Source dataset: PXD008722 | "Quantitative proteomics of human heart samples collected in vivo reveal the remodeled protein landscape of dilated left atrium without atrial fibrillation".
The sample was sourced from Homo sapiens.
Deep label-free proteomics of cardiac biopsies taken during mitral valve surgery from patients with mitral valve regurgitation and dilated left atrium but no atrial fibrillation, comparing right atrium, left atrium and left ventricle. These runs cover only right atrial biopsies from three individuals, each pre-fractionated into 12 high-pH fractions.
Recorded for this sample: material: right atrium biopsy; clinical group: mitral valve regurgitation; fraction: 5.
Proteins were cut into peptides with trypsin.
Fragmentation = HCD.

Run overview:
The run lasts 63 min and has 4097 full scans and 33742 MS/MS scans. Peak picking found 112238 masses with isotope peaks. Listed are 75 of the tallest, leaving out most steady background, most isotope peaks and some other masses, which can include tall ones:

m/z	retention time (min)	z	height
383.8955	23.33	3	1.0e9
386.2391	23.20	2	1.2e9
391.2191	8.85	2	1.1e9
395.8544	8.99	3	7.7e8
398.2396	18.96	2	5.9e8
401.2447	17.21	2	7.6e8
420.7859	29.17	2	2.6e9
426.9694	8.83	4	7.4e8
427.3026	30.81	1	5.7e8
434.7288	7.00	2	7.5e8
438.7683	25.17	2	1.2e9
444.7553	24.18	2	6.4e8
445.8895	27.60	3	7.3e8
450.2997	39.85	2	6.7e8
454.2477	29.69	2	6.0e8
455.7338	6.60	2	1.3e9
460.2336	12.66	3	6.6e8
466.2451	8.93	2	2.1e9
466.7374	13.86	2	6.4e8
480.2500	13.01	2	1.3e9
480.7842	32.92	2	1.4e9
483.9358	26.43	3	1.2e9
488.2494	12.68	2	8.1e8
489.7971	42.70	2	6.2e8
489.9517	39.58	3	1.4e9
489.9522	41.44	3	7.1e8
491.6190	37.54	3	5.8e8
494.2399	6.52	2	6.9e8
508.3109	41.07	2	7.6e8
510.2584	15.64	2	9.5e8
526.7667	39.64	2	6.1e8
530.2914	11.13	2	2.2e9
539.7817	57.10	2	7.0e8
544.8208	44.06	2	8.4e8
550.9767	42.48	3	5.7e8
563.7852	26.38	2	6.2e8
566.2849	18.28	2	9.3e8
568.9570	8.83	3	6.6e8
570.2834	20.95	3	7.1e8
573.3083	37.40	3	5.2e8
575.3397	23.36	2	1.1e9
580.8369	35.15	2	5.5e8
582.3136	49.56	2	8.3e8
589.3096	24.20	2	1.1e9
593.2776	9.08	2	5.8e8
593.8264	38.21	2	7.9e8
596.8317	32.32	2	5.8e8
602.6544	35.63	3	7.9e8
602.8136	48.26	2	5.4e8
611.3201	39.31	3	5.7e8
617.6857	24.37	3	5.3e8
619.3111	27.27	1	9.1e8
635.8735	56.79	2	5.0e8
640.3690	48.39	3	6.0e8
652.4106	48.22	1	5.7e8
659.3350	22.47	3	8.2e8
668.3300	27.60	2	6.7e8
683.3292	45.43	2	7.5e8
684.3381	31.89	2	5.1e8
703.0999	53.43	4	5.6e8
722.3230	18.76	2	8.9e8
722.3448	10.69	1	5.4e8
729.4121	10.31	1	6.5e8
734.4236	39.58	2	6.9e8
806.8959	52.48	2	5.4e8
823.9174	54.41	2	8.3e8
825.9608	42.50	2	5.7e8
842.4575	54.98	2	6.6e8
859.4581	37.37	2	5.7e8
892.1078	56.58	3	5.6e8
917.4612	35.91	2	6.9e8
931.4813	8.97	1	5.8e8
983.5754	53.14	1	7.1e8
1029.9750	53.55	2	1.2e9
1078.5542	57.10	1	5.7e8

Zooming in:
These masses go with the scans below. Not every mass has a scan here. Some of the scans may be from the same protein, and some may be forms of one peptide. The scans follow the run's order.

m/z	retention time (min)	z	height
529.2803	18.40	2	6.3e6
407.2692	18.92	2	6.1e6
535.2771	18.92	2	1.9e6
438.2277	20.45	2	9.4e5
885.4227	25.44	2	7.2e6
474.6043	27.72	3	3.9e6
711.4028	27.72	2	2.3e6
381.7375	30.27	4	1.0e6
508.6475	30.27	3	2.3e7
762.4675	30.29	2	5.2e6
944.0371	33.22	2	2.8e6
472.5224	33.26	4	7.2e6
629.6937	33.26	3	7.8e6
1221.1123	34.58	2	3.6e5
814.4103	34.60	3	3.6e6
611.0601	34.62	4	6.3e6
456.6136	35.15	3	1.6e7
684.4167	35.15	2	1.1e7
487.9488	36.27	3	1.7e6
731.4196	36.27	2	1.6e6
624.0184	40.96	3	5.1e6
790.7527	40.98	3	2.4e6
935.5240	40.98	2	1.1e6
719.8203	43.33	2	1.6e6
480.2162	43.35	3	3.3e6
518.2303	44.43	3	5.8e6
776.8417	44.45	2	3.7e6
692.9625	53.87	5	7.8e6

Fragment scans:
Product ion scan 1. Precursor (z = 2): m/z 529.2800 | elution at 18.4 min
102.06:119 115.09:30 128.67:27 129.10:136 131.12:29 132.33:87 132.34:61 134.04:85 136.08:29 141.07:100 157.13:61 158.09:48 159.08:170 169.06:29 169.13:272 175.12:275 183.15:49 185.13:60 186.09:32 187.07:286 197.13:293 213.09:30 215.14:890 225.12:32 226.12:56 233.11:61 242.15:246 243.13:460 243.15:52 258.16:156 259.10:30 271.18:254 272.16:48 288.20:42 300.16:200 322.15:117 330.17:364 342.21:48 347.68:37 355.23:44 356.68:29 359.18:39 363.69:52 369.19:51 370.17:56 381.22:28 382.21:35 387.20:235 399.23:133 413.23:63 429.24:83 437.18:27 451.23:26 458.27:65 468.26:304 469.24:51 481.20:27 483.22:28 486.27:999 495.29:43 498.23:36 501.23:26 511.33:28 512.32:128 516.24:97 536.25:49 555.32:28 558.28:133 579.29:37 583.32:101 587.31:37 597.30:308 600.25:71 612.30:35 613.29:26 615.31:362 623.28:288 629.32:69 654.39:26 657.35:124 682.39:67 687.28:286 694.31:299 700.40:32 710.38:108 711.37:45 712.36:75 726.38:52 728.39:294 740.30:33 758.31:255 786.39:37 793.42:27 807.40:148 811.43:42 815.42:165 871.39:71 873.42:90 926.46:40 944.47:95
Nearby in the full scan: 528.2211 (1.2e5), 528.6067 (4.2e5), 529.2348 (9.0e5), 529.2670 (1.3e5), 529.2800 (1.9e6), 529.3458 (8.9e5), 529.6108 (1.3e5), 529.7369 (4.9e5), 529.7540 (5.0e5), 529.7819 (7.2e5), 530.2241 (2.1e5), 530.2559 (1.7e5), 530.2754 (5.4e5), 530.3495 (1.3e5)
Peak labels: y1+ 175.12, y3+ 387.20, y5+ 629.32, y6+ 728.39, b3+ 330.17, b4+ 429.24, b5+ 558.28, b7+ 786.39, y1-NH3+ 158.09, y3-H2O+ 369.19, y3-NH3+ 370.17, y5-NH3+ 612.30, y6-H2O+ 710.38, y6-NH3+ 711.37, E immonium 102.06
Best candidate: TVEVEIDPR
Match confidence: 0.45
Other contenders: TVVEEIDPR (0.30)
Likely interfering peptide: GELASYDM(+15.99)R, charge 2, m/z 529.24; its peaks: b2+ 187.07, b3+ 300.16, y2+ 322.15, y3+ 437.18, y4+ 600.25, y5+ 687.28, y6+ 758.31, y7+ 871.39

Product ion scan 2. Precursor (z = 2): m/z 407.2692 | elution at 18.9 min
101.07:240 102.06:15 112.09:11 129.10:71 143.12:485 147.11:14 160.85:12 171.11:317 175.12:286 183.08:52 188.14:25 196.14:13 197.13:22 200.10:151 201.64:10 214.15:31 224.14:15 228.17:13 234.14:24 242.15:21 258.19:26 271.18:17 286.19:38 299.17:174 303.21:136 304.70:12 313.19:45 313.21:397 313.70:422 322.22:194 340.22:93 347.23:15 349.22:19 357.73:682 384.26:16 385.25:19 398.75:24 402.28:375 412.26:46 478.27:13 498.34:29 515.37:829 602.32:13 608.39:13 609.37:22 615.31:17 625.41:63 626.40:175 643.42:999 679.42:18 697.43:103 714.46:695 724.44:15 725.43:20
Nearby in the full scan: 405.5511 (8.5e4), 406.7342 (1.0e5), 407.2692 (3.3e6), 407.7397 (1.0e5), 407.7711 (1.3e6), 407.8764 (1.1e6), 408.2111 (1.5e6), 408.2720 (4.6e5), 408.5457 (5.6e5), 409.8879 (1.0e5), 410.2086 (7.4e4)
Peak labels: y1+ 175.12, y2+ 303.21, y3+ 402.28, y4+ 515.37, y4++ 258.19, y5+ 643.42, y5++ 322.22, y6+ 714.46, y6++ 357.73, b2+ 171.11, b3+ 299.17, b4+ 412.26, y2-NH3+ 286.19, y3-NH3+ 385.25, y4-NH3+ 498.34, y5-NH3+ 626.40, y5-NH3++ 313.70, y6-NH3+ 697.43, y6-NH3++ 349.22, a2+ 143.12, a3+ 271.18, a4+ 384.26, precursor-NH3++ 398.75, internal-AQ 200.10, internal-QL-CO 214.15, internal-VK 228.17, internal-QL 242.15, internal-AQL 313.19, Q immonium 101.07, R-NH3 immonium 112.09
Best candidate: VAQLVKR
Match confidence: 0.99
Protein: ATP synthase F(1) complex subunit alpha, mitochondrial (ATP5F1A, P25705)

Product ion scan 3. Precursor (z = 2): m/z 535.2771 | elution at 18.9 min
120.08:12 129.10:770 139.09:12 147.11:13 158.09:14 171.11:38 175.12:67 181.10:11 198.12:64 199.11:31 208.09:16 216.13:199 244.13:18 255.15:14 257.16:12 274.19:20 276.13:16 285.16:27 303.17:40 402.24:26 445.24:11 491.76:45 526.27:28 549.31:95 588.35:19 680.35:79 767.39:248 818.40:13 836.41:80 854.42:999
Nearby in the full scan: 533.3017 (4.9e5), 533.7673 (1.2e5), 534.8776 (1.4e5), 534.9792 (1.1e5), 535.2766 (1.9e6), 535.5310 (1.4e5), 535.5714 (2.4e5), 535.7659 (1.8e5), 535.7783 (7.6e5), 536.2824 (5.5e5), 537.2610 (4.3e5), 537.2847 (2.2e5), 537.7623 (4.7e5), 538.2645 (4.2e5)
Peak labels: y1+ 175.12, y2+ 274.19, y3+ 402.24, y4+ 549.31, y5+ 680.35, y6+ 767.39, y7+ 854.42, y8++ 491.76, b2+ 216.13, b3+ 303.17, y1-NH3+ 158.09, y2-NH3+ 257.16, y7-H2O+ 836.41, b2-H2O+ 198.12, b2-NH3+ 199.11, b3-H2O+ 285.16, precursor-H2O++ 526.27, internal-FQ 276.13, F immonium 120.08
Best candidate: SKSSMFQVR
Match confidence: 0.99
Protein: Platelet glycoprotein 4 (CD36, P16671)

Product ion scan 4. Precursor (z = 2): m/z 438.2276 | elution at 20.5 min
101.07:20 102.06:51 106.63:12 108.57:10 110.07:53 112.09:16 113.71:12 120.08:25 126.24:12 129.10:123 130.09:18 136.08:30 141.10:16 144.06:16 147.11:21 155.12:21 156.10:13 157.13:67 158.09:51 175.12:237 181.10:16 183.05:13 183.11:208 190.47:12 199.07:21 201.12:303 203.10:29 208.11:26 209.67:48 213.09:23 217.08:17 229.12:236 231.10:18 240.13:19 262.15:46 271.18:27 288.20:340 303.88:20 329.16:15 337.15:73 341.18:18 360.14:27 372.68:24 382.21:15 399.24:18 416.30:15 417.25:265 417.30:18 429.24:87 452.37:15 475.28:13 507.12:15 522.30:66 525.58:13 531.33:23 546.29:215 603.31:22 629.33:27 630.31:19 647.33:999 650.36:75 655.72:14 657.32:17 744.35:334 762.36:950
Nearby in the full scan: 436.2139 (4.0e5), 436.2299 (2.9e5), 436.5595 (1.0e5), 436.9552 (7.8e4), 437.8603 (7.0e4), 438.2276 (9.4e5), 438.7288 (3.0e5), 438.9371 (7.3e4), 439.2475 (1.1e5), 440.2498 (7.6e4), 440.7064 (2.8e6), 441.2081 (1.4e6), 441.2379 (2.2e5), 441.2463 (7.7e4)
Peak labels: y1+ 175.12, y2+ 288.20, y3+ 417.25, y4+ 546.29, y5+ 647.33, y6+ 762.36, b2+ 229.12, y1-NH3+ 158.09, y2-NH3+ 271.18, y3-H2O+ 399.24, y5-H2O+ 629.33, y5-NH3+ 630.31, y6-H2O+ 744.35, y6-H2O++ 372.68, a2+ 201.12, internal-DT-H2O 199.07, internal-TE-CO 203.10, internal-TE-H2O 213.09, internal-DT 217.08, internal-TE 231.10, internal-TEE 360.14, E immonium 102.06, R-NH3 immonium 112.09
Best candidate: LDTEELR
Match confidence: 0.98
Protein: Zinc finger and SCAN domain-containing protein 18 (ZSCAN18, Q8TBC5)

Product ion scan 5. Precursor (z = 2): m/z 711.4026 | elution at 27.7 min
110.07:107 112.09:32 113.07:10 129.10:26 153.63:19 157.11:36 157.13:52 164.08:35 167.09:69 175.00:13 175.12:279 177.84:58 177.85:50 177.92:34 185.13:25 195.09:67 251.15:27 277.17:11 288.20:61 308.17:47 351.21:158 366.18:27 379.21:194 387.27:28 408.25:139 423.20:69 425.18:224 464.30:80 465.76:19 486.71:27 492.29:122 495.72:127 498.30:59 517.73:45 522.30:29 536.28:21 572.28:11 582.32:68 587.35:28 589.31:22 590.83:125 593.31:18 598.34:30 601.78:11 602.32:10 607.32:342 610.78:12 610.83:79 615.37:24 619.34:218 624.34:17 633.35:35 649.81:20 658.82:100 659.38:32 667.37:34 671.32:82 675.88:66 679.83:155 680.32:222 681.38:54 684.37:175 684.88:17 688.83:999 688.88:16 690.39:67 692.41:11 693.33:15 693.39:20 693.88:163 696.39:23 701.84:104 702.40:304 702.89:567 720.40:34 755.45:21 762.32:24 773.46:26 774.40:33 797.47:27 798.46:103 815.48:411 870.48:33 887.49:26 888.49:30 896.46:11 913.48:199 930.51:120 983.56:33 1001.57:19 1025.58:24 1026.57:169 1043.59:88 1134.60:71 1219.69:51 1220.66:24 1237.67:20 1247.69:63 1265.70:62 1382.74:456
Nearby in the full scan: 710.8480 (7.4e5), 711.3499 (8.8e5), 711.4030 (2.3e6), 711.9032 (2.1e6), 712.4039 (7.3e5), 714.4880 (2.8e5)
Peak labels: y1+ 175.12, y2+ 288.20, y5+ 615.37, y6+ 702.40, y7+ 815.48, y7++ 408.25, y8+ 930.51, y8++ 465.76, y9+ 1043.59, y9++ 522.30, y10++ 590.83, y11+ 1237.67, y11++ 619.34, y12++ 675.88, b2+ 185.13, b4+ 379.21, b5+ 492.29, b6+ 607.32, b7+ 720.40, b11+ 1134.60, b12+ 1247.69, b12++ 624.34, y1-H2O+ 157.11, y5-NH3+ 598.34, y7-H2O+ 797.47, y7-NH3+ 798.46, y8-NH3+ 913.48, y9-H2O+ 1025.58, y9-NH3+ 1026.57, y10-NH3++ 582.32, y11-NH3++ 610.83, y12-NH3++ 667.37, b6-H2O+ 589.31, a2+ 157.13, a4+ 351.21, a5+ 464.30, a7+ 692.41, a12+ 1219.69, precursor-NH3++ 702.89, internal-GH-CO 167.09, internal-GH 195.09, internal-HL 251.15, internal-LGH 308.17, internal-HLD 366.18, internal-GHLD 423.20, H immonium 110.07, R-NH3 immonium 112.09
Best candidate: ALGHLDLSGNRLR
Match confidence: 0.99
Protein: Leucine-rich alpha-2-glycoprotein (LRG1, P02750)

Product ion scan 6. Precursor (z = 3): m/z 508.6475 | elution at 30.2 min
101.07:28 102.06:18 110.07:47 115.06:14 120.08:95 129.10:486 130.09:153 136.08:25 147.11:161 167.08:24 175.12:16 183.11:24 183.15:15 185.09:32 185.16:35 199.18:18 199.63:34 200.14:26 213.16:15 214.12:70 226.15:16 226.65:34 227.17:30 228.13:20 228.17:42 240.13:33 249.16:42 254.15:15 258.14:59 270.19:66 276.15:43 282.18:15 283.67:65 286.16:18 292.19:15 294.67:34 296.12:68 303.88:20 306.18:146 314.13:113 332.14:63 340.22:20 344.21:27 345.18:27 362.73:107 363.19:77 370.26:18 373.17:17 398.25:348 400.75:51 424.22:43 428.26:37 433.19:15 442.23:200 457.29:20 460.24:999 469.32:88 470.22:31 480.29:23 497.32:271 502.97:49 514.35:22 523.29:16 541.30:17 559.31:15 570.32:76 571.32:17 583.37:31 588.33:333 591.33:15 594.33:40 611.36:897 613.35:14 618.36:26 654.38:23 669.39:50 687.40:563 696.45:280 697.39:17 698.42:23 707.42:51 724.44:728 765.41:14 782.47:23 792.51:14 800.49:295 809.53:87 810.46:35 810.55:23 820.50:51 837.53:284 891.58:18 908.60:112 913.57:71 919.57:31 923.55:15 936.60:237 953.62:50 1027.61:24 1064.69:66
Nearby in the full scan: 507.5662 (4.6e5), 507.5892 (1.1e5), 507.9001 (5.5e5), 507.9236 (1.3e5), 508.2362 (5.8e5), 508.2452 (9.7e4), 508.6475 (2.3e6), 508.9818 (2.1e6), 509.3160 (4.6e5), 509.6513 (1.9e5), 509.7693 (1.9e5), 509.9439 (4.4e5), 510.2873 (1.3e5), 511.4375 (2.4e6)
Peak labels: y1+ 147.11, y2+ 276.15, y3+ 363.19, y4+ 460.24, y5+ 588.33, y5++ 294.67, y6+ 687.40, y6++ 344.21, y7+ 800.49, y7++ 400.75, y8+ 913.57, y8++ 457.29, y9+ 1027.61, b2+ 270.19, b3+ 398.25, b3++ 199.63, b4+ 497.32, b4++ 249.16, b5+ 611.36, b5++ 306.18, b6+ 724.44, b6++ 362.73, b7+ 837.53, b8+ 936.60, b9+ 1064.69, y1-H2O+ 129.10, y1-NH3+ 130.09, y2-H2O+ 258.14, y3-H2O+ 345.18, y4-H2O+ 442.23, y5-H2O+ 570.32, y5-NH3++ 286.16, y6-H2O+ 669.39, y7-H2O+ 782.47, b4-NH3+ 480.29, b5-NH3+ 594.33, b6-NH3+ 707.42, b7-NH3+ 820.50, b8-NH3+ 919.57, a3+ 370.26, a4+ 469.32, a5+ 583.37, a6+ 696.45, a7+ 809.53, a8+ 908.60, precursor-NH3+++ 502.97, internal-PS-H2O 167.08, internal-PS 185.09, internal-LV-CO 185.16, internal-LL-CO 199.18, internal-QV-CO 200.14, internal-LV 213.16, internal-VN 214.12, internal-KP 226.15, internal-LL 227.17, internal-QV 228.13, internal-VK 228.17, internal-PSE-H2O 296.12, internal-PSE 314.13, Q immonium 101.07, E immonium 102.06
Best candidate: RLQVNLLVKPSEK
Match confidence: 0.99
Protein: Platelet glycoprotein 4 (CD36, P16671)

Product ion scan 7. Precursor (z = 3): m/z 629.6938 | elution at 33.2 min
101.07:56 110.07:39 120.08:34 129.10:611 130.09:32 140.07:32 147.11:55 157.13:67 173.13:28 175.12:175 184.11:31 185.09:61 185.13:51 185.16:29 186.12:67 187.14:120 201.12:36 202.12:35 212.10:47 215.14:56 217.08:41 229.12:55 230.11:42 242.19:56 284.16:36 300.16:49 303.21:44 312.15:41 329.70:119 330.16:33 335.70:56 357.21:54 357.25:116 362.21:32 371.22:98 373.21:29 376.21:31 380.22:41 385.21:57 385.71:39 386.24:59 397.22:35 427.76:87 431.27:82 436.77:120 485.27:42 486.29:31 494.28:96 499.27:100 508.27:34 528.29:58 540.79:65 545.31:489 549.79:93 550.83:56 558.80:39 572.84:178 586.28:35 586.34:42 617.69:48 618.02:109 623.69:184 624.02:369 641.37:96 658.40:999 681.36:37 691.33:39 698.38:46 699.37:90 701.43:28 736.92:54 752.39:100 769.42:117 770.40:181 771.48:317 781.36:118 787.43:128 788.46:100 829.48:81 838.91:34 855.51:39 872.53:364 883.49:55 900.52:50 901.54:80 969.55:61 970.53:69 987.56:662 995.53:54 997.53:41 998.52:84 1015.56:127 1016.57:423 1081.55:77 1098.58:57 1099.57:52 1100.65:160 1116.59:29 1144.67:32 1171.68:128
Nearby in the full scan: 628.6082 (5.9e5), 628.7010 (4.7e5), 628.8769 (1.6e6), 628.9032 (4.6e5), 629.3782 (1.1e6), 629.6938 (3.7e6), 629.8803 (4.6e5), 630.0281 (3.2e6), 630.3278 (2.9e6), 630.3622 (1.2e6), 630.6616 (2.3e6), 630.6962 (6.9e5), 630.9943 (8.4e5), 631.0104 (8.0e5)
Peak labels: y1+ 175.12, y2+ 303.21, y3+ 431.27, y4+ 545.31, y5+ 658.40, y5++ 329.70, y6+ 771.48, y6++ 386.24, y7+ 872.53, y7++ 436.77, y8+ 987.56, y8++ 494.28, y9+ 1100.65, y9++ 550.83, y10+ 1171.68, y10++ 586.34, y13++ 736.92, y15++ 829.48, b2+ 230.11, b8+ 787.43, b10++ 508.27, b11+ 1116.59, b11++ 558.80, y4-NH3+ 528.29, y5-NH3+ 641.37, y7-NH3+ 855.51, y7-H2O++ 427.76, y8-H2O+ 969.55, y8-NH3+ 970.53, y8-H2O++ 485.27, b2-H2O+ 212.10, b4-H2O+ 397.22, b6-NH3+ 586.28, b7-H2O+ 698.38, b7-NH3+ 699.37, b8-H2O+ 769.42, b8-NH3+ 770.40, b8-H2O++ 385.21, b8-NH3++ 385.71, b9-NH3+ 883.49, b10-H2O+ 997.53, b10-NH3+ 998.52, b10-H2O++ 499.27, b11-H2O+ 1098.58, b11-NH3+ 1099.57, b11-H2O++ 549.79, a1+ 101.07, a2+ 202.12, precursor-H2O+++ 623.69, precursor-NH3+++ 624.02, internal-IA-CO 157.13, internal-SI-CO 173.13, internal-IA 185.13, internal-GK 186.12, internal-TI-CO 187.14, internal-SI 201.12, internal-TI 215.14, internal-DT 217.08, internal-ID 229.12, internal-AID 300.16, internal-IDT-H2O 312.15, internal-IDT 330.16, internal-TSIA 373.21
Best candidate: QTGKTSIAIDTIINQKR
Match confidence: 0.99
Protein: ATP synthase F(1) complex subunit alpha, mitochondrial (ATP5F1A, P25705)

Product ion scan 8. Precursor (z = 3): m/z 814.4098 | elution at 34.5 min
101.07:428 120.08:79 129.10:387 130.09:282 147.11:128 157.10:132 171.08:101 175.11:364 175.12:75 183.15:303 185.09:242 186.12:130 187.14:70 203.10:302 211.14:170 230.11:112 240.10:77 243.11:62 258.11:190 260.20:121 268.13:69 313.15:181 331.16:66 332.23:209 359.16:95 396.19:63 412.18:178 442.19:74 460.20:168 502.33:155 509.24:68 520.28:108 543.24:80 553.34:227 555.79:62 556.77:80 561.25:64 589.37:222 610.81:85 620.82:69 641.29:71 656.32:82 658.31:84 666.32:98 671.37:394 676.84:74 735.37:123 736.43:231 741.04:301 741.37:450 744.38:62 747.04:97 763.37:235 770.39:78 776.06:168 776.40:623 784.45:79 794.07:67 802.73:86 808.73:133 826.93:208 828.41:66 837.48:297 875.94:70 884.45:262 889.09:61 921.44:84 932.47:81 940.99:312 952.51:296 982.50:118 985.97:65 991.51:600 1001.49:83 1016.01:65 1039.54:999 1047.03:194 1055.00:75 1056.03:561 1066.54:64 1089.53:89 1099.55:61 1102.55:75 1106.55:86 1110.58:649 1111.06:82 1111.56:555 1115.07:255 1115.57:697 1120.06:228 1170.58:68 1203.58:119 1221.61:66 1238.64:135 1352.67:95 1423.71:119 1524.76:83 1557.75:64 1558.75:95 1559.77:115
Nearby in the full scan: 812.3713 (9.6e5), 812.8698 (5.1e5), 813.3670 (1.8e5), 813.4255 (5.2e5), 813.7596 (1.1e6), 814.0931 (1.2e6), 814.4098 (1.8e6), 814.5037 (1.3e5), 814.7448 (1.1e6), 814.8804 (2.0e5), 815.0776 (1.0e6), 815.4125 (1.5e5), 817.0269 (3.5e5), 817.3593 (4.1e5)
Peak labels: y1+ 147.11, y3+ 332.23, y5+ 502.33, y6+ 589.37, y7+ 736.43, y8+ 837.48, y9+ 952.51, y10+ 1039.54, y10++ 520.28, y11+ 1110.58, y11++ 555.79, y12+ 1238.64, y13+ 1352.67, y13++ 676.84, y14+ 1423.71, y15+ 1524.76, y16++ 826.93, y17++ 884.45, y18++ 940.99, y19++ 991.51, y20++ 1056.03, y21++ 1120.06, y21+++ 747.04, y22++ 1170.58, b2+ 203.10, b3+ 331.16, b4+ 460.20, b5+ 561.25, b10+ 1089.53, b11+ 1203.58, b12++ 666.32, y1-H2O+ 129.10, y1-NH3+ 130.09, y12-NH3+ 1221.61, y12-H2O++ 610.81, y17-NH3++ 875.94, y18-NH3++ 932.47, y19-H2O++ 982.50, y20-H2O++ 1047.03, y21-H2O++ 1111.06, b2-H2O+ 185.09, b3-H2O+ 313.15, b4-H2O+ 442.19, b5-H2O+ 543.24, b6-H2O+ 656.32, a2+ 175.11, precursor-NH3+++ 808.73, internal-GK 186.12, internal-TQ 230.11, internal-QE-H2O 240.10, internal-NQ 243.11, internal-QE 258.11, internal-TQE 359.16, Q immonium 101.07, F immonium 120.08
Best candidate: TTQETIDKTANQASDTFSGIGKK
Match confidence: 0.99
Protein: Adipogenesis regulatory factor (ADIRF, Q15847)

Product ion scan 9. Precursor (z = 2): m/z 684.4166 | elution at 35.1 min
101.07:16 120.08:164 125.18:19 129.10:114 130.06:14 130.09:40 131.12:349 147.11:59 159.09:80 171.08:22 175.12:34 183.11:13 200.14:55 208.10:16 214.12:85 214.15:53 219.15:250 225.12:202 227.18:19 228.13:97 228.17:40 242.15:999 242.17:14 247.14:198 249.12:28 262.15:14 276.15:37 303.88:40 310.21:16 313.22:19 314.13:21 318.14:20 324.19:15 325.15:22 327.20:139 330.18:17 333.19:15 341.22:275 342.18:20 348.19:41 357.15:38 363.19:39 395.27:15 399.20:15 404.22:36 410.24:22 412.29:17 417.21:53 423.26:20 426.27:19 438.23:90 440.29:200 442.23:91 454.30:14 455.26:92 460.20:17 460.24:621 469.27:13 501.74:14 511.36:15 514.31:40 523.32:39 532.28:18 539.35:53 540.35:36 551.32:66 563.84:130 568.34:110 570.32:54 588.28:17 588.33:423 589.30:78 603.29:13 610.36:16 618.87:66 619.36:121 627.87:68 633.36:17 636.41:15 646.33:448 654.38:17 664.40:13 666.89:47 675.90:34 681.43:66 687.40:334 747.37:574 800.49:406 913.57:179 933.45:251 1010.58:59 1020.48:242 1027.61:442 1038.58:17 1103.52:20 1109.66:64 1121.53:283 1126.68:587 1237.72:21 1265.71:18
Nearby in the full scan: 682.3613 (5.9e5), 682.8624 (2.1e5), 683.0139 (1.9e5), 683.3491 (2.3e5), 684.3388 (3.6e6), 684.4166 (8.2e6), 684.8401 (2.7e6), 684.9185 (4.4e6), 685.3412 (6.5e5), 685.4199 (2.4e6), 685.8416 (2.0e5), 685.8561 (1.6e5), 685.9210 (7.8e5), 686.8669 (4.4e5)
Relative to scan 6, the neutral mass is about 156.10 Da lighter. The peaks in common include scan 6's y2+, y3+, y4+, y5+, y6+, y7+, y8+ and y9+. Moved by the same mass: scan 6's b3+ to 242.15 (b2+ here), b4+ to 341.22 (b3+ here), b5+ to 455.26 (b4+ here), b6+ to 568.34 (b5+ here), b7+ to 681.43 (b6+ here).
Peak labels: y1+ 147.11, y2+ 276.15, y3+ 363.19, y4+ 460.24, y5+ 588.33, y6+ 687.40, y7+ 800.49, y8+ 913.57, y9+ 1027.61, y9++ 514.31, y10+ 1126.68, y10++ 563.84, y11++ 627.87, b2+ 242.15, b3+ 341.22, b4+ 455.26, b5+ 568.34, b6+ 681.43, y1-H2O+ 129.10, y1-NH3+ 130.09, y4-H2O+ 442.23, y5-H2O+ 570.32, y9-NH3+ 1010.58, y10-NH3+ 1109.66, y11-NH3+ 1237.72, y11-H2O++ 618.87, y11-NH3++ 619.36, b2-NH3+ 225.12, b3-NH3+ 324.19, b4-NH3+ 438.23, b5-NH3+ 551.32, b6-NH3+ 664.40, a2+ 214.15, a3+ 313.22, a5+ 540.35, precursor-NH3++ 675.90, internal-QV-CO 200.14, internal-VN 214.12, internal-LL 227.18, internal-QV 228.13, internal-VK 228.17, internal-PSE 314.13, internal-VNL 327.20, internal-QVN 342.18, internal-VNLL 440.29, Q immonium 101.07
Best candidate: LQVNLLVKPSEK
Match confidence: 0.99
Protein: Platelet glycoprotein 4 (CD36, P16671)
Likely interfering peptide: VFTSWTGGGAAASR, charge 2, m/z 684.34; its peaks: y1+ 175.12, b2+ 247.14, y2+ 262.15, y3+ 333.19, b3+ 348.19, y4+ 404.22, y6+ 532.28, y8+ 646.33, y9+ 747.37, y10+ 933.45, y11+ 1020.48, y12+ 1121.53

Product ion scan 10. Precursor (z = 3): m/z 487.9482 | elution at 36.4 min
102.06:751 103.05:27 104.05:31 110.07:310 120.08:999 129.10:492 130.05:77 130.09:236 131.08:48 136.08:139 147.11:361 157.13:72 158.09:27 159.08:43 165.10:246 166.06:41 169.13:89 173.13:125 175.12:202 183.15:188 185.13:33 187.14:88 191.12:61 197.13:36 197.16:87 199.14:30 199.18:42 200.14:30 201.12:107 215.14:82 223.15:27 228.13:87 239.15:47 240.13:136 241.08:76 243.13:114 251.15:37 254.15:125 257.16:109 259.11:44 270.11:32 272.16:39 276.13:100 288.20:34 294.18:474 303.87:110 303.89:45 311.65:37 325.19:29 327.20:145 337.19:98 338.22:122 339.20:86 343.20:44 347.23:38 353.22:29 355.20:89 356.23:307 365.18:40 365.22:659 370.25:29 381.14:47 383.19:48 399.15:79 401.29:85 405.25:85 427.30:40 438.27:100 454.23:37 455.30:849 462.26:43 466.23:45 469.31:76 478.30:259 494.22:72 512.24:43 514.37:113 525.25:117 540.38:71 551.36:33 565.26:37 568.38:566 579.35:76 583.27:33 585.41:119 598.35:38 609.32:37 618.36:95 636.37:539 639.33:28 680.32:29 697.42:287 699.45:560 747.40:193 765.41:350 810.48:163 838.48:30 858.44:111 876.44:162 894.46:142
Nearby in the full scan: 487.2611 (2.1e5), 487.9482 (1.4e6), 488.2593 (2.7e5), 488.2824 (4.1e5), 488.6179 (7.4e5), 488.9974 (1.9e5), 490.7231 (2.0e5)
Peak labels: y1+ 147.11, y2+ 294.18, y3+ 365.22, y4+ 478.30, y5+ 579.35, y6+ 636.37, y7+ 765.41, y8+ 894.46, b2+ 257.16, b3+ 356.23, b4+ 455.30, b5+ 568.38, b6+ 697.42, y1-H2O+ 129.10, y1-NH3+ 130.09, y6-H2O+ 618.36, y7-H2O+ 747.40, y8-H2O+ 876.44, b2-H2O+ 239.15, b2-NH3+ 240.13, b2-H2O++ 120.08, b3-H2O+ 338.22, b3-NH3+ 339.20, b4-NH3+ 438.27, b5-NH3+ 551.36, a4+ 427.30, a5+ 540.38, internal-GT-CO 131.08, internal-IA-CO 157.13, internal-GT 159.08, internal-IA 185.13, internal-TI-CO 187.14, internal-TI-H2O 197.13, internal-VV 199.14, internal-QV-CO 200.14, internal-TI 215.14, internal-QV 228.13, internal-LE 243.13, internal-GTI-H2O 254.15, internal-GTI 272.16, internal-QVV 327.20, internal-GTIA 343.20, E immonium 102.06
Best candidate: KQVVLEEGTIAFK
Match confidence: 0.99
Protein: Platelet glycoprotein 4 (CD36, P16671)

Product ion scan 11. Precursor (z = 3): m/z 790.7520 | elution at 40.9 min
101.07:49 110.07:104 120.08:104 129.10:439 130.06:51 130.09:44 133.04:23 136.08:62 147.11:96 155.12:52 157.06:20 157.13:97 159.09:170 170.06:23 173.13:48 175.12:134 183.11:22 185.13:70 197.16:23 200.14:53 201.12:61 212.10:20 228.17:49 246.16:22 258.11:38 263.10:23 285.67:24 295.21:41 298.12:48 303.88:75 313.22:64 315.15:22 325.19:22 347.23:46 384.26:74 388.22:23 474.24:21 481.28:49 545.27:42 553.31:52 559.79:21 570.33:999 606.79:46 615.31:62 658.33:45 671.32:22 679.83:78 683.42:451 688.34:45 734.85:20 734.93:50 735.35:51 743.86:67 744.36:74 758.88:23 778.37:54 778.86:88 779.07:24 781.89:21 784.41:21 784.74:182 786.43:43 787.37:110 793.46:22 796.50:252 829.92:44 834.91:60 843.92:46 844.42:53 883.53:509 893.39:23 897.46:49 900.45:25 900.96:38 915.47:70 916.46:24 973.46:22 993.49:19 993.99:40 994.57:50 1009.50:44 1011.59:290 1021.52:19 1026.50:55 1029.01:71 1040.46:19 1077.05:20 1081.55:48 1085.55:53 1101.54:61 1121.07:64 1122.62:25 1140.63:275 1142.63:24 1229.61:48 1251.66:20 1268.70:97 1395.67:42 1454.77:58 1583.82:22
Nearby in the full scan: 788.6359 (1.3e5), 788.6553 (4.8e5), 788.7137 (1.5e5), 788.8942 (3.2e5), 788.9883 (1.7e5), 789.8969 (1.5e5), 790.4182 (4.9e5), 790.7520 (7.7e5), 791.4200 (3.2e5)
Peak labels: y1+ 175.12, y2+ 246.16, y5+ 570.33, y5++ 285.67, y6+ 683.42, y7+ 796.50, y8+ 883.53, y9+ 1011.59, y10+ 1140.63, y11+ 1268.70, y12+ 1454.77, y13+ 1583.82, y16++ 993.49, y17++ 1029.01, y18++ 1085.55, y19++ 1121.07, b2+ 200.14, b3+ 313.22, b4+ 384.26, b6+ 658.33, b7+ 786.43, b8+ 915.47, b9+ 1101.54, b10+ 1229.61, b10++ 615.31, b11++ 679.83, b12++ 743.86, b13++ 787.37, b14++ 843.92, b15++ 900.45, y5-NH3+ 553.31, y9-NH3+ 994.57, y10-H2O+ 1122.62, y11-NH3+ 1251.66, y18-NH3++ 1077.05, b2-NH3+ 183.11, b3-H2O+ 295.21, b5-NH3+ 481.28, b8-H2O+ 897.46, b10-NH3++ 606.79, b11-NH3++ 671.32, b12-H2O++ 734.85, b12-NH3++ 735.35, b13-H2O++ 778.37, b13-NH3++ 778.86, b14-H2O++ 834.91, precursor-H2O+++ 784.41, precursor-NH3+++ 784.74, internal-AL-CO 157.13, internal-SI-CO 173.13, internal-AL 185.13, internal-SI 201.12, internal-PN 212.10, internal-QE 258.11, internal-WQ 315.15, internal-IPN 325.19, Q immonium 101.07, C(cam) immonium 133.04, W immonium 159.09, b12++ isotope 744.36, b14++ isotope 844.42, b15++ isotope 900.96, y16++ isotope 993.99
Best candidate: KALANC(+57.02)KEWQEQSIIPNLAR at M+1
Match confidence: 0.99
Protein: Protein NipSnap homolog 3B (NIPSNAP3B, Q9BS92)

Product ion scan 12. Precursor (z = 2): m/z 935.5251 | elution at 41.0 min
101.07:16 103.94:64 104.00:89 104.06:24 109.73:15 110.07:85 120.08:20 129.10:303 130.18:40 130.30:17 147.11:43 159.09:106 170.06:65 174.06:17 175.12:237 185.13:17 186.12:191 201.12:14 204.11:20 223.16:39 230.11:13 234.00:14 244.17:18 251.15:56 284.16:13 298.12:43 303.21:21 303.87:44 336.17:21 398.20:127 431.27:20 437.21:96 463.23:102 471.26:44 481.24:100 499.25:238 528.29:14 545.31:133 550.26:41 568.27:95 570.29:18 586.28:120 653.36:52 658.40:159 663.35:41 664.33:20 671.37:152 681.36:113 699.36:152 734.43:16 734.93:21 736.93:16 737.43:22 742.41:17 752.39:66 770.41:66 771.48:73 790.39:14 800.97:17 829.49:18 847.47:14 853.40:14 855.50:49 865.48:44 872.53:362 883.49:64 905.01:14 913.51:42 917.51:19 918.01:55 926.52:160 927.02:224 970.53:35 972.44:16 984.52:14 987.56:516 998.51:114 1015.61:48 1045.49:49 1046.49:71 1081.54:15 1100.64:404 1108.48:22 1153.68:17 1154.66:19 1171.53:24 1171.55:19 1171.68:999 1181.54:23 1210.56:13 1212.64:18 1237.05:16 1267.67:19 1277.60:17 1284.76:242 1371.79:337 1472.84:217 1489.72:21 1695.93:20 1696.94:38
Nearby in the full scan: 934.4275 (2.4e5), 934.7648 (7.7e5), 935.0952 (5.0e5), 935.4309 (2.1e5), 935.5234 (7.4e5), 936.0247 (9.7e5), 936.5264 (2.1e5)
Against scan 7, the neutral mass is about 17.02 Da lighter. The peaks in common include that scan's y5+, y6+, y7+, y8+, y9+, y10+, y13++ and y15++. Moved by the same mass: that scan's b8+ to 770.41.
Peak labels: y1+ 175.12, y2+ 303.21, y3+ 431.27, y4+ 545.31, y5+ 658.40, y6+ 771.48, y7+ 872.53, y8+ 987.56, y9+ 1100.64, y10+ 1171.68, y11+ 1284.76, y12+ 1371.79, y13+ 1472.84, y13++ 736.93, y14++ 800.97, y15++ 829.49, b4+ 398.20, b5+ 499.25, b6+ 586.28, b7+ 699.36, b8+ 770.41, b9+ 883.49, b10+ 998.51, b12+ 1212.64, b16+ 1695.93, y4-NH3+ 528.29, y7-NH3+ 855.50, y8-NH3+ 970.53, y10-H2O+ 1153.68, y10-NH3+ 1154.66, b5-H2O+ 481.24, b6-H2O+ 568.27, b7-H2O+ 681.36, b8-H2O+ 752.39, b9-H2O+ 865.48, b11-H2O+ 1081.54, a5+ 471.26, a7+ 671.37, a8+ 742.41, precursor-H2O++ 926.52, precursor-NH3++ 927.02, internal-IA 185.13, internal-GK 186.12, internal-SI 201.12, Q immonium 101.07, y13++ isotope 737.43, b16+ isotope 1696.94
Best candidate: (-17.03)-QTGKTSIAIDTIINQKR
Match confidence: 0.99
Protein: ATP synthase F(1) complex subunit alpha, mitochondrial (ATP5F1A, P25705)

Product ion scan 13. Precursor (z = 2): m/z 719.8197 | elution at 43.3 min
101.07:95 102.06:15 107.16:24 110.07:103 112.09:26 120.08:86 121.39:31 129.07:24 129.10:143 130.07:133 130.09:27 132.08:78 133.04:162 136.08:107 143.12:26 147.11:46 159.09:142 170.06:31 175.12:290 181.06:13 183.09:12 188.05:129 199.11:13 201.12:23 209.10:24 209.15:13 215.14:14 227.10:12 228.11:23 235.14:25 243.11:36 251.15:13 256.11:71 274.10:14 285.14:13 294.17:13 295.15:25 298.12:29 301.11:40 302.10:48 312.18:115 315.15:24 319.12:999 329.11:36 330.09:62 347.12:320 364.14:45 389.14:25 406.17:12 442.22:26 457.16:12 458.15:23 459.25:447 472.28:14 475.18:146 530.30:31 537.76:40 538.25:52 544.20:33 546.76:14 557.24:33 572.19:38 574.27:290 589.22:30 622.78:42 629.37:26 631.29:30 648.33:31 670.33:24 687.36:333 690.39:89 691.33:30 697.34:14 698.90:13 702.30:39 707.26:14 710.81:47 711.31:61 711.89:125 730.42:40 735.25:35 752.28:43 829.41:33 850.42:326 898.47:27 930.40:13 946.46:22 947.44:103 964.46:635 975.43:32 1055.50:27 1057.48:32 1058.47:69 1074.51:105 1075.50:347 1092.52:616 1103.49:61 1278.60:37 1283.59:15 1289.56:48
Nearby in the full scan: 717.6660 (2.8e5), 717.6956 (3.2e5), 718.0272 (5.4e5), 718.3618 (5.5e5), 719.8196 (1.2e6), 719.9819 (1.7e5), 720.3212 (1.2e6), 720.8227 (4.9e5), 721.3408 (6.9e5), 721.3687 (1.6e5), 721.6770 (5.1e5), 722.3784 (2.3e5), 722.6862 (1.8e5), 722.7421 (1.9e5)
Peak labels: y1+ 175.12, y2+ 312.18, y3+ 459.25, y4+ 574.27, y5+ 687.36, y6+ 850.42, y7+ 964.46, y8+ 1092.52, y8++ 546.76, y9+ 1278.60, b2+ 347.12, b3+ 475.18, b4+ 589.22, b5+ 752.28, y2-H2O+ 294.17, y2-NH3+ 295.15, y3-NH3+ 442.22, y4-NH3+ 557.24, y5-NH3+ 670.33, y7-H2O+ 946.46, y7-NH3+ 947.44, y8-H2O+ 1074.51, y8-NH3+ 1075.50, y8-H2O++ 537.76, y8-NH3++ 538.25, y9-NH3++ 631.29, b2-H2O+ 329.11, b3-H2O+ 457.16, b3-NH3+ 458.15, b4-NH3+ 572.19, b5-NH3+ 735.25, a1+ 133.04, a2+ 319.12, precursor-H2O++ 710.81, precursor-NH3++ 711.31, internal-QN 243.11, internal-FH 285.14, internal-WQ 315.15, internal-QNY 406.17, Q immonium 101.07, H immonium 110.07, R-NH3 immonium 112.09, F immonium 120.08, Y immonium 136.08, W immonium 159.09
Best candidate: C(+57.02)WQNYLDFHR
Match confidence: 0.99
Protein: Cytochrome c oxidase subunit 6B1 (COX6B1, P14854)

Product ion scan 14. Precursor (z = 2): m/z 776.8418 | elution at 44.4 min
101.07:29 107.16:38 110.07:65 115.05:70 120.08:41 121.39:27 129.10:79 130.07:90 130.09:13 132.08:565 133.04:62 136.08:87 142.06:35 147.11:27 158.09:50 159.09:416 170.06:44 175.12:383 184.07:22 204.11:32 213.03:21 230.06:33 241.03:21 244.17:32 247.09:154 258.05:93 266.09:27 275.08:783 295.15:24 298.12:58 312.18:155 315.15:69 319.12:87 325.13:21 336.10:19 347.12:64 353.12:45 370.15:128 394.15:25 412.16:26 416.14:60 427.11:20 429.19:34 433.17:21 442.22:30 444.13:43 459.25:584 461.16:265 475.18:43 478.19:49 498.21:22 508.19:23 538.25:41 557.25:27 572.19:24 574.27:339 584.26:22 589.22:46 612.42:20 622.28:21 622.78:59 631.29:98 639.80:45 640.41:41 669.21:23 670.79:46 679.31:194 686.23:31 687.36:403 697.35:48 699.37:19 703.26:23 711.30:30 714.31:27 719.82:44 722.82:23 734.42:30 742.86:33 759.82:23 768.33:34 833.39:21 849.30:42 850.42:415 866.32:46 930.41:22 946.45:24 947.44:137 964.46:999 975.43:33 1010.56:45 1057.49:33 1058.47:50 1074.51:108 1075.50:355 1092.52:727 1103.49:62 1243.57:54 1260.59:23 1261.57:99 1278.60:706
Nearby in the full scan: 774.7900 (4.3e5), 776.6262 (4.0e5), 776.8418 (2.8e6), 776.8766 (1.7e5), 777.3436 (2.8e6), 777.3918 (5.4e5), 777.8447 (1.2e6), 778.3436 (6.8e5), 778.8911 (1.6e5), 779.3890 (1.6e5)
Against scan 13, this peptide measures about 114.04 Da heavier. Shared peaks include scan 13's y2+, y3+, y4+, y5+, y6+, y7+, y8+ and y9+. Shifted by that mass: scan 13's b2+ to 461.16 (b3+ here), b3+ to 589.22 (b4+ here), b4+ to 703.26 (b5+ here), b5+ to 866.32 (b6+ here).
Peak labels: y1+ 175.12, y2+ 312.18, y3+ 459.25, y4+ 574.27, y5+ 687.36, y6+ 850.42, y7+ 964.46, y8+ 1092.52, y9+ 1278.60, y9++ 639.80, y10++ 719.82, b2+ 275.08, b3+ 461.16, b4+ 589.22, b5+ 703.26, b6+ 866.32, y1-NH3+ 158.09, y2-NH3+ 295.15, y3-NH3+ 442.22, y4-NH3+ 557.25, y6-NH3+ 833.39, y7-H2O+ 946.45, y7-NH3+ 947.44, y8-H2O+ 1074.51, y8-NH3+ 1075.50, y8-NH3++ 538.25, y9-H2O+ 1260.59, y9-NH3+ 1261.57, y9-NH3++ 631.29, y10-NH3++ 711.30, b2-NH3+ 258.05, b3-NH3+ 444.13, b4-NH3+ 572.19, b5-NH3+ 686.23, b6-NH3+ 849.30, a2+ 247.09, a3+ 433.17, precursor-NH3++ 768.33, internal-WQ 315.15, internal-C(+57.02)W-CO 319.12, internal-C(+57.02)W 347.12, internal-WQN 429.19, internal-C(+57.02)WQ 475.18, Q immonium 101.07, H immonium 110.07, F immonium 120.08, C(cam) immonium 133.04, Y immonium 136.08, W immonium 159.09
Best candidate: NC(+57.02)WQNYLDFHR
Match confidence: 0.99
Protein: Cytochrome c oxidase subunit 6B1 (COX6B1, P14854)

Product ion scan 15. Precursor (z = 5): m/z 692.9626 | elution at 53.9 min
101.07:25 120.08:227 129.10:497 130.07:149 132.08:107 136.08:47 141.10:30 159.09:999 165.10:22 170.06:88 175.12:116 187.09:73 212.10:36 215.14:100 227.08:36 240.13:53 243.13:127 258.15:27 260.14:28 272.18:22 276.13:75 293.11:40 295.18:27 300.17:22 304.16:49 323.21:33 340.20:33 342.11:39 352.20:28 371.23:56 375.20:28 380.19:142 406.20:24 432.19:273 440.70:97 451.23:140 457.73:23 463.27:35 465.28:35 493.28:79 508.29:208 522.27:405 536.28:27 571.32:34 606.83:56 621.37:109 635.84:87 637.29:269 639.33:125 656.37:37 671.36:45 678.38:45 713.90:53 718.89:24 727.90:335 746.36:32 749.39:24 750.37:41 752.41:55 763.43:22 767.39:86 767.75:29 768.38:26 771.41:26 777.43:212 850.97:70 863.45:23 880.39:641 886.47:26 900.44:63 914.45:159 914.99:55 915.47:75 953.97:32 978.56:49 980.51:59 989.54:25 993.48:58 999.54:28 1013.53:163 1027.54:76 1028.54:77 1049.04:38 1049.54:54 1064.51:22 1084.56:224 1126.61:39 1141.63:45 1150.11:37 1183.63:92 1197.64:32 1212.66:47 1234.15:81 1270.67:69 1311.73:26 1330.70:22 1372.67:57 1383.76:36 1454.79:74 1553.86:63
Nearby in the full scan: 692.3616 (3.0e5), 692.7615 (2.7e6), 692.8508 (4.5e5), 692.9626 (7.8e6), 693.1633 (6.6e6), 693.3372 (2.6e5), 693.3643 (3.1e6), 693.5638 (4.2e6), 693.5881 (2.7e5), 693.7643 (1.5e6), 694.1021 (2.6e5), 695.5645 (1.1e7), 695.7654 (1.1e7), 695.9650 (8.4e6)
Peak labels: y1+ 175.12, y2+ 304.16, y3+ 451.23, y4+ 522.27, y5+ 637.29, y7+ 880.39, y7++ 440.70, y8+ 993.48, y9+ 1064.51, y13+ 1372.67, y17++ 953.97, b2+ 243.13, b3+ 371.23, b9+ 978.56, b10+ 1141.63, b10++ 571.32, b11+ 1270.67, b11++ 635.84, b12+ 1383.76, b13+ 1454.79, b13++ 727.90, b14+ 1553.86, b14++ 777.43, b15++ 850.97, b16++ 914.99, b17++ 980.51, b21++ 1150.11, b23++ 1234.15, y7-NH3++ 432.19, b13-H2O++ 718.89, a2+ 215.14, internal-PGG 212.10, internal-EK-H2O 240.13, internal-EK 258.15, internal-MK 260.14, internal-LW-CO 272.18, internal-FQ 276.13, internal-YE 293.11, internal-LW 300.17, internal-KPP 323.21, internal-KPGG 340.20, internal-VFQ 375.20, internal-PGGPA 380.19, internal-YEL 406.20, internal-PGGPAL 493.28, Q immonium 101.07, F immonium 120.08, Y immonium 136.08, W immonium 159.09
Best candidate: LEKPPKEGVYELAVFQMKPGGPALWGDAFER at M+1
Match confidence: 0.99
Protein: Protein NipSnap homolog 3B (NIPSNAP3B, Q9BS92)

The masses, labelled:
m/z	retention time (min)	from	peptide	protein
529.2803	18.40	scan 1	TVEVEIDPR (only a guess)	-
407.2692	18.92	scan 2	VAQLVKR	ATP5F1A
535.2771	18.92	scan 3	SKSSMFQVR	CD36
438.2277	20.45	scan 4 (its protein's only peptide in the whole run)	LDTEELR	ZSCAN18 (rests on one peptide)
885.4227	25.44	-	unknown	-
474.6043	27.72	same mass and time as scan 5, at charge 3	ALGHLDLSGNRLR	LRG1
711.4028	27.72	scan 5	ALGHLDLSGNRLR	LRG1
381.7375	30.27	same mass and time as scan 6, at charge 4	RLQVNLLVKPSEK	CD36
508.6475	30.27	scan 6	RLQVNLLVKPSEK	CD36
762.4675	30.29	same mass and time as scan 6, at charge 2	RLQVNLLVKPSEK	CD36
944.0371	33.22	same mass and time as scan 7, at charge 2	QTGKTSIAIDTIINQKR	ATP5F1A
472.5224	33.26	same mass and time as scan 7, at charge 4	QTGKTSIAIDTIINQKR	ATP5F1A
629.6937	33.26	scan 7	QTGKTSIAIDTIINQKR	ATP5F1A
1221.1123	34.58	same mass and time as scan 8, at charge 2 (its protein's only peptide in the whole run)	TTQETIDKTANQASDTFSGIGKK	ADIRF (rests on one peptide)
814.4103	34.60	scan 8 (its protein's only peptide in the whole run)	TTQETIDKTANQASDTFSGIGKK	ADIRF (rests on one peptide)
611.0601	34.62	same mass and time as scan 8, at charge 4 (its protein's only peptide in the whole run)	TTQETIDKTANQASDTFSGIGKK	ADIRF (rests on one peptide)
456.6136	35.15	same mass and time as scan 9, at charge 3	LQVNLLVKPSEK	CD36
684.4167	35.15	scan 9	LQVNLLVKPSEK	CD36
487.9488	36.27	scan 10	KQVVLEEGTIAFK	CD36
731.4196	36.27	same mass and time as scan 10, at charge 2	KQVVLEEGTIAFK	CD36
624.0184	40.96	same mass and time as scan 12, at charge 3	(-17.03)-QTGKTSIAIDTIINQKR	ATP5F1A
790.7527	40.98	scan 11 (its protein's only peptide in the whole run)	KALANC(+57.02)KEWQEQSIIPNLAR at M+1	NIPSNAP3B (rests on one peptide)
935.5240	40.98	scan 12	(-17.03)-QTGKTSIAIDTIINQKR	ATP5F1A
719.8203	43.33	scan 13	C(+57.02)WQNYLDFHR	COX6B1
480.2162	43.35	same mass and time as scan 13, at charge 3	C(+57.02)WQNYLDFHR	COX6B1
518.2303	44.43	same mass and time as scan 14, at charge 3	NC(+57.02)WQNYLDFHR	COX6B1
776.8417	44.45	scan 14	NC(+57.02)WQNYLDFHR	COX6B1
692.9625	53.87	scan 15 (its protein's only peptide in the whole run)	LEKPPKEGVYELAVFQMKPGGPALWGDAFER at M+1	NIPSNAP3B (rests on one peptide)

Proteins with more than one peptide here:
- Scans 2, 7 and 12: 2 peptides of ATP synthase F(1) complex subunit alpha, mitochondrial (ATP5F1A, P25705). These scans cover residues 215-231 and 256-262 of its 553 residues.
- Scans 3, 6, 9 and 10: 4 peptides of Platelet glycoprotein 4 (CD36, P16671). These scans cover residues 40-52, 165-173 and 386-398 of its 472 residues.
- Scans 11 and 15: 2 peptides of Protein NipSnap homolog 3B (NIPSNAP3B, Q9BS92). These scans cover residues 101-120 and 137-167 of its 247 residues.
- Scans 13 and 14: 2 peptides of Cytochrome c oxidase subunit 6B1 (COX6B1, P14854). These scans cover residues 29-39 of its 86 residues.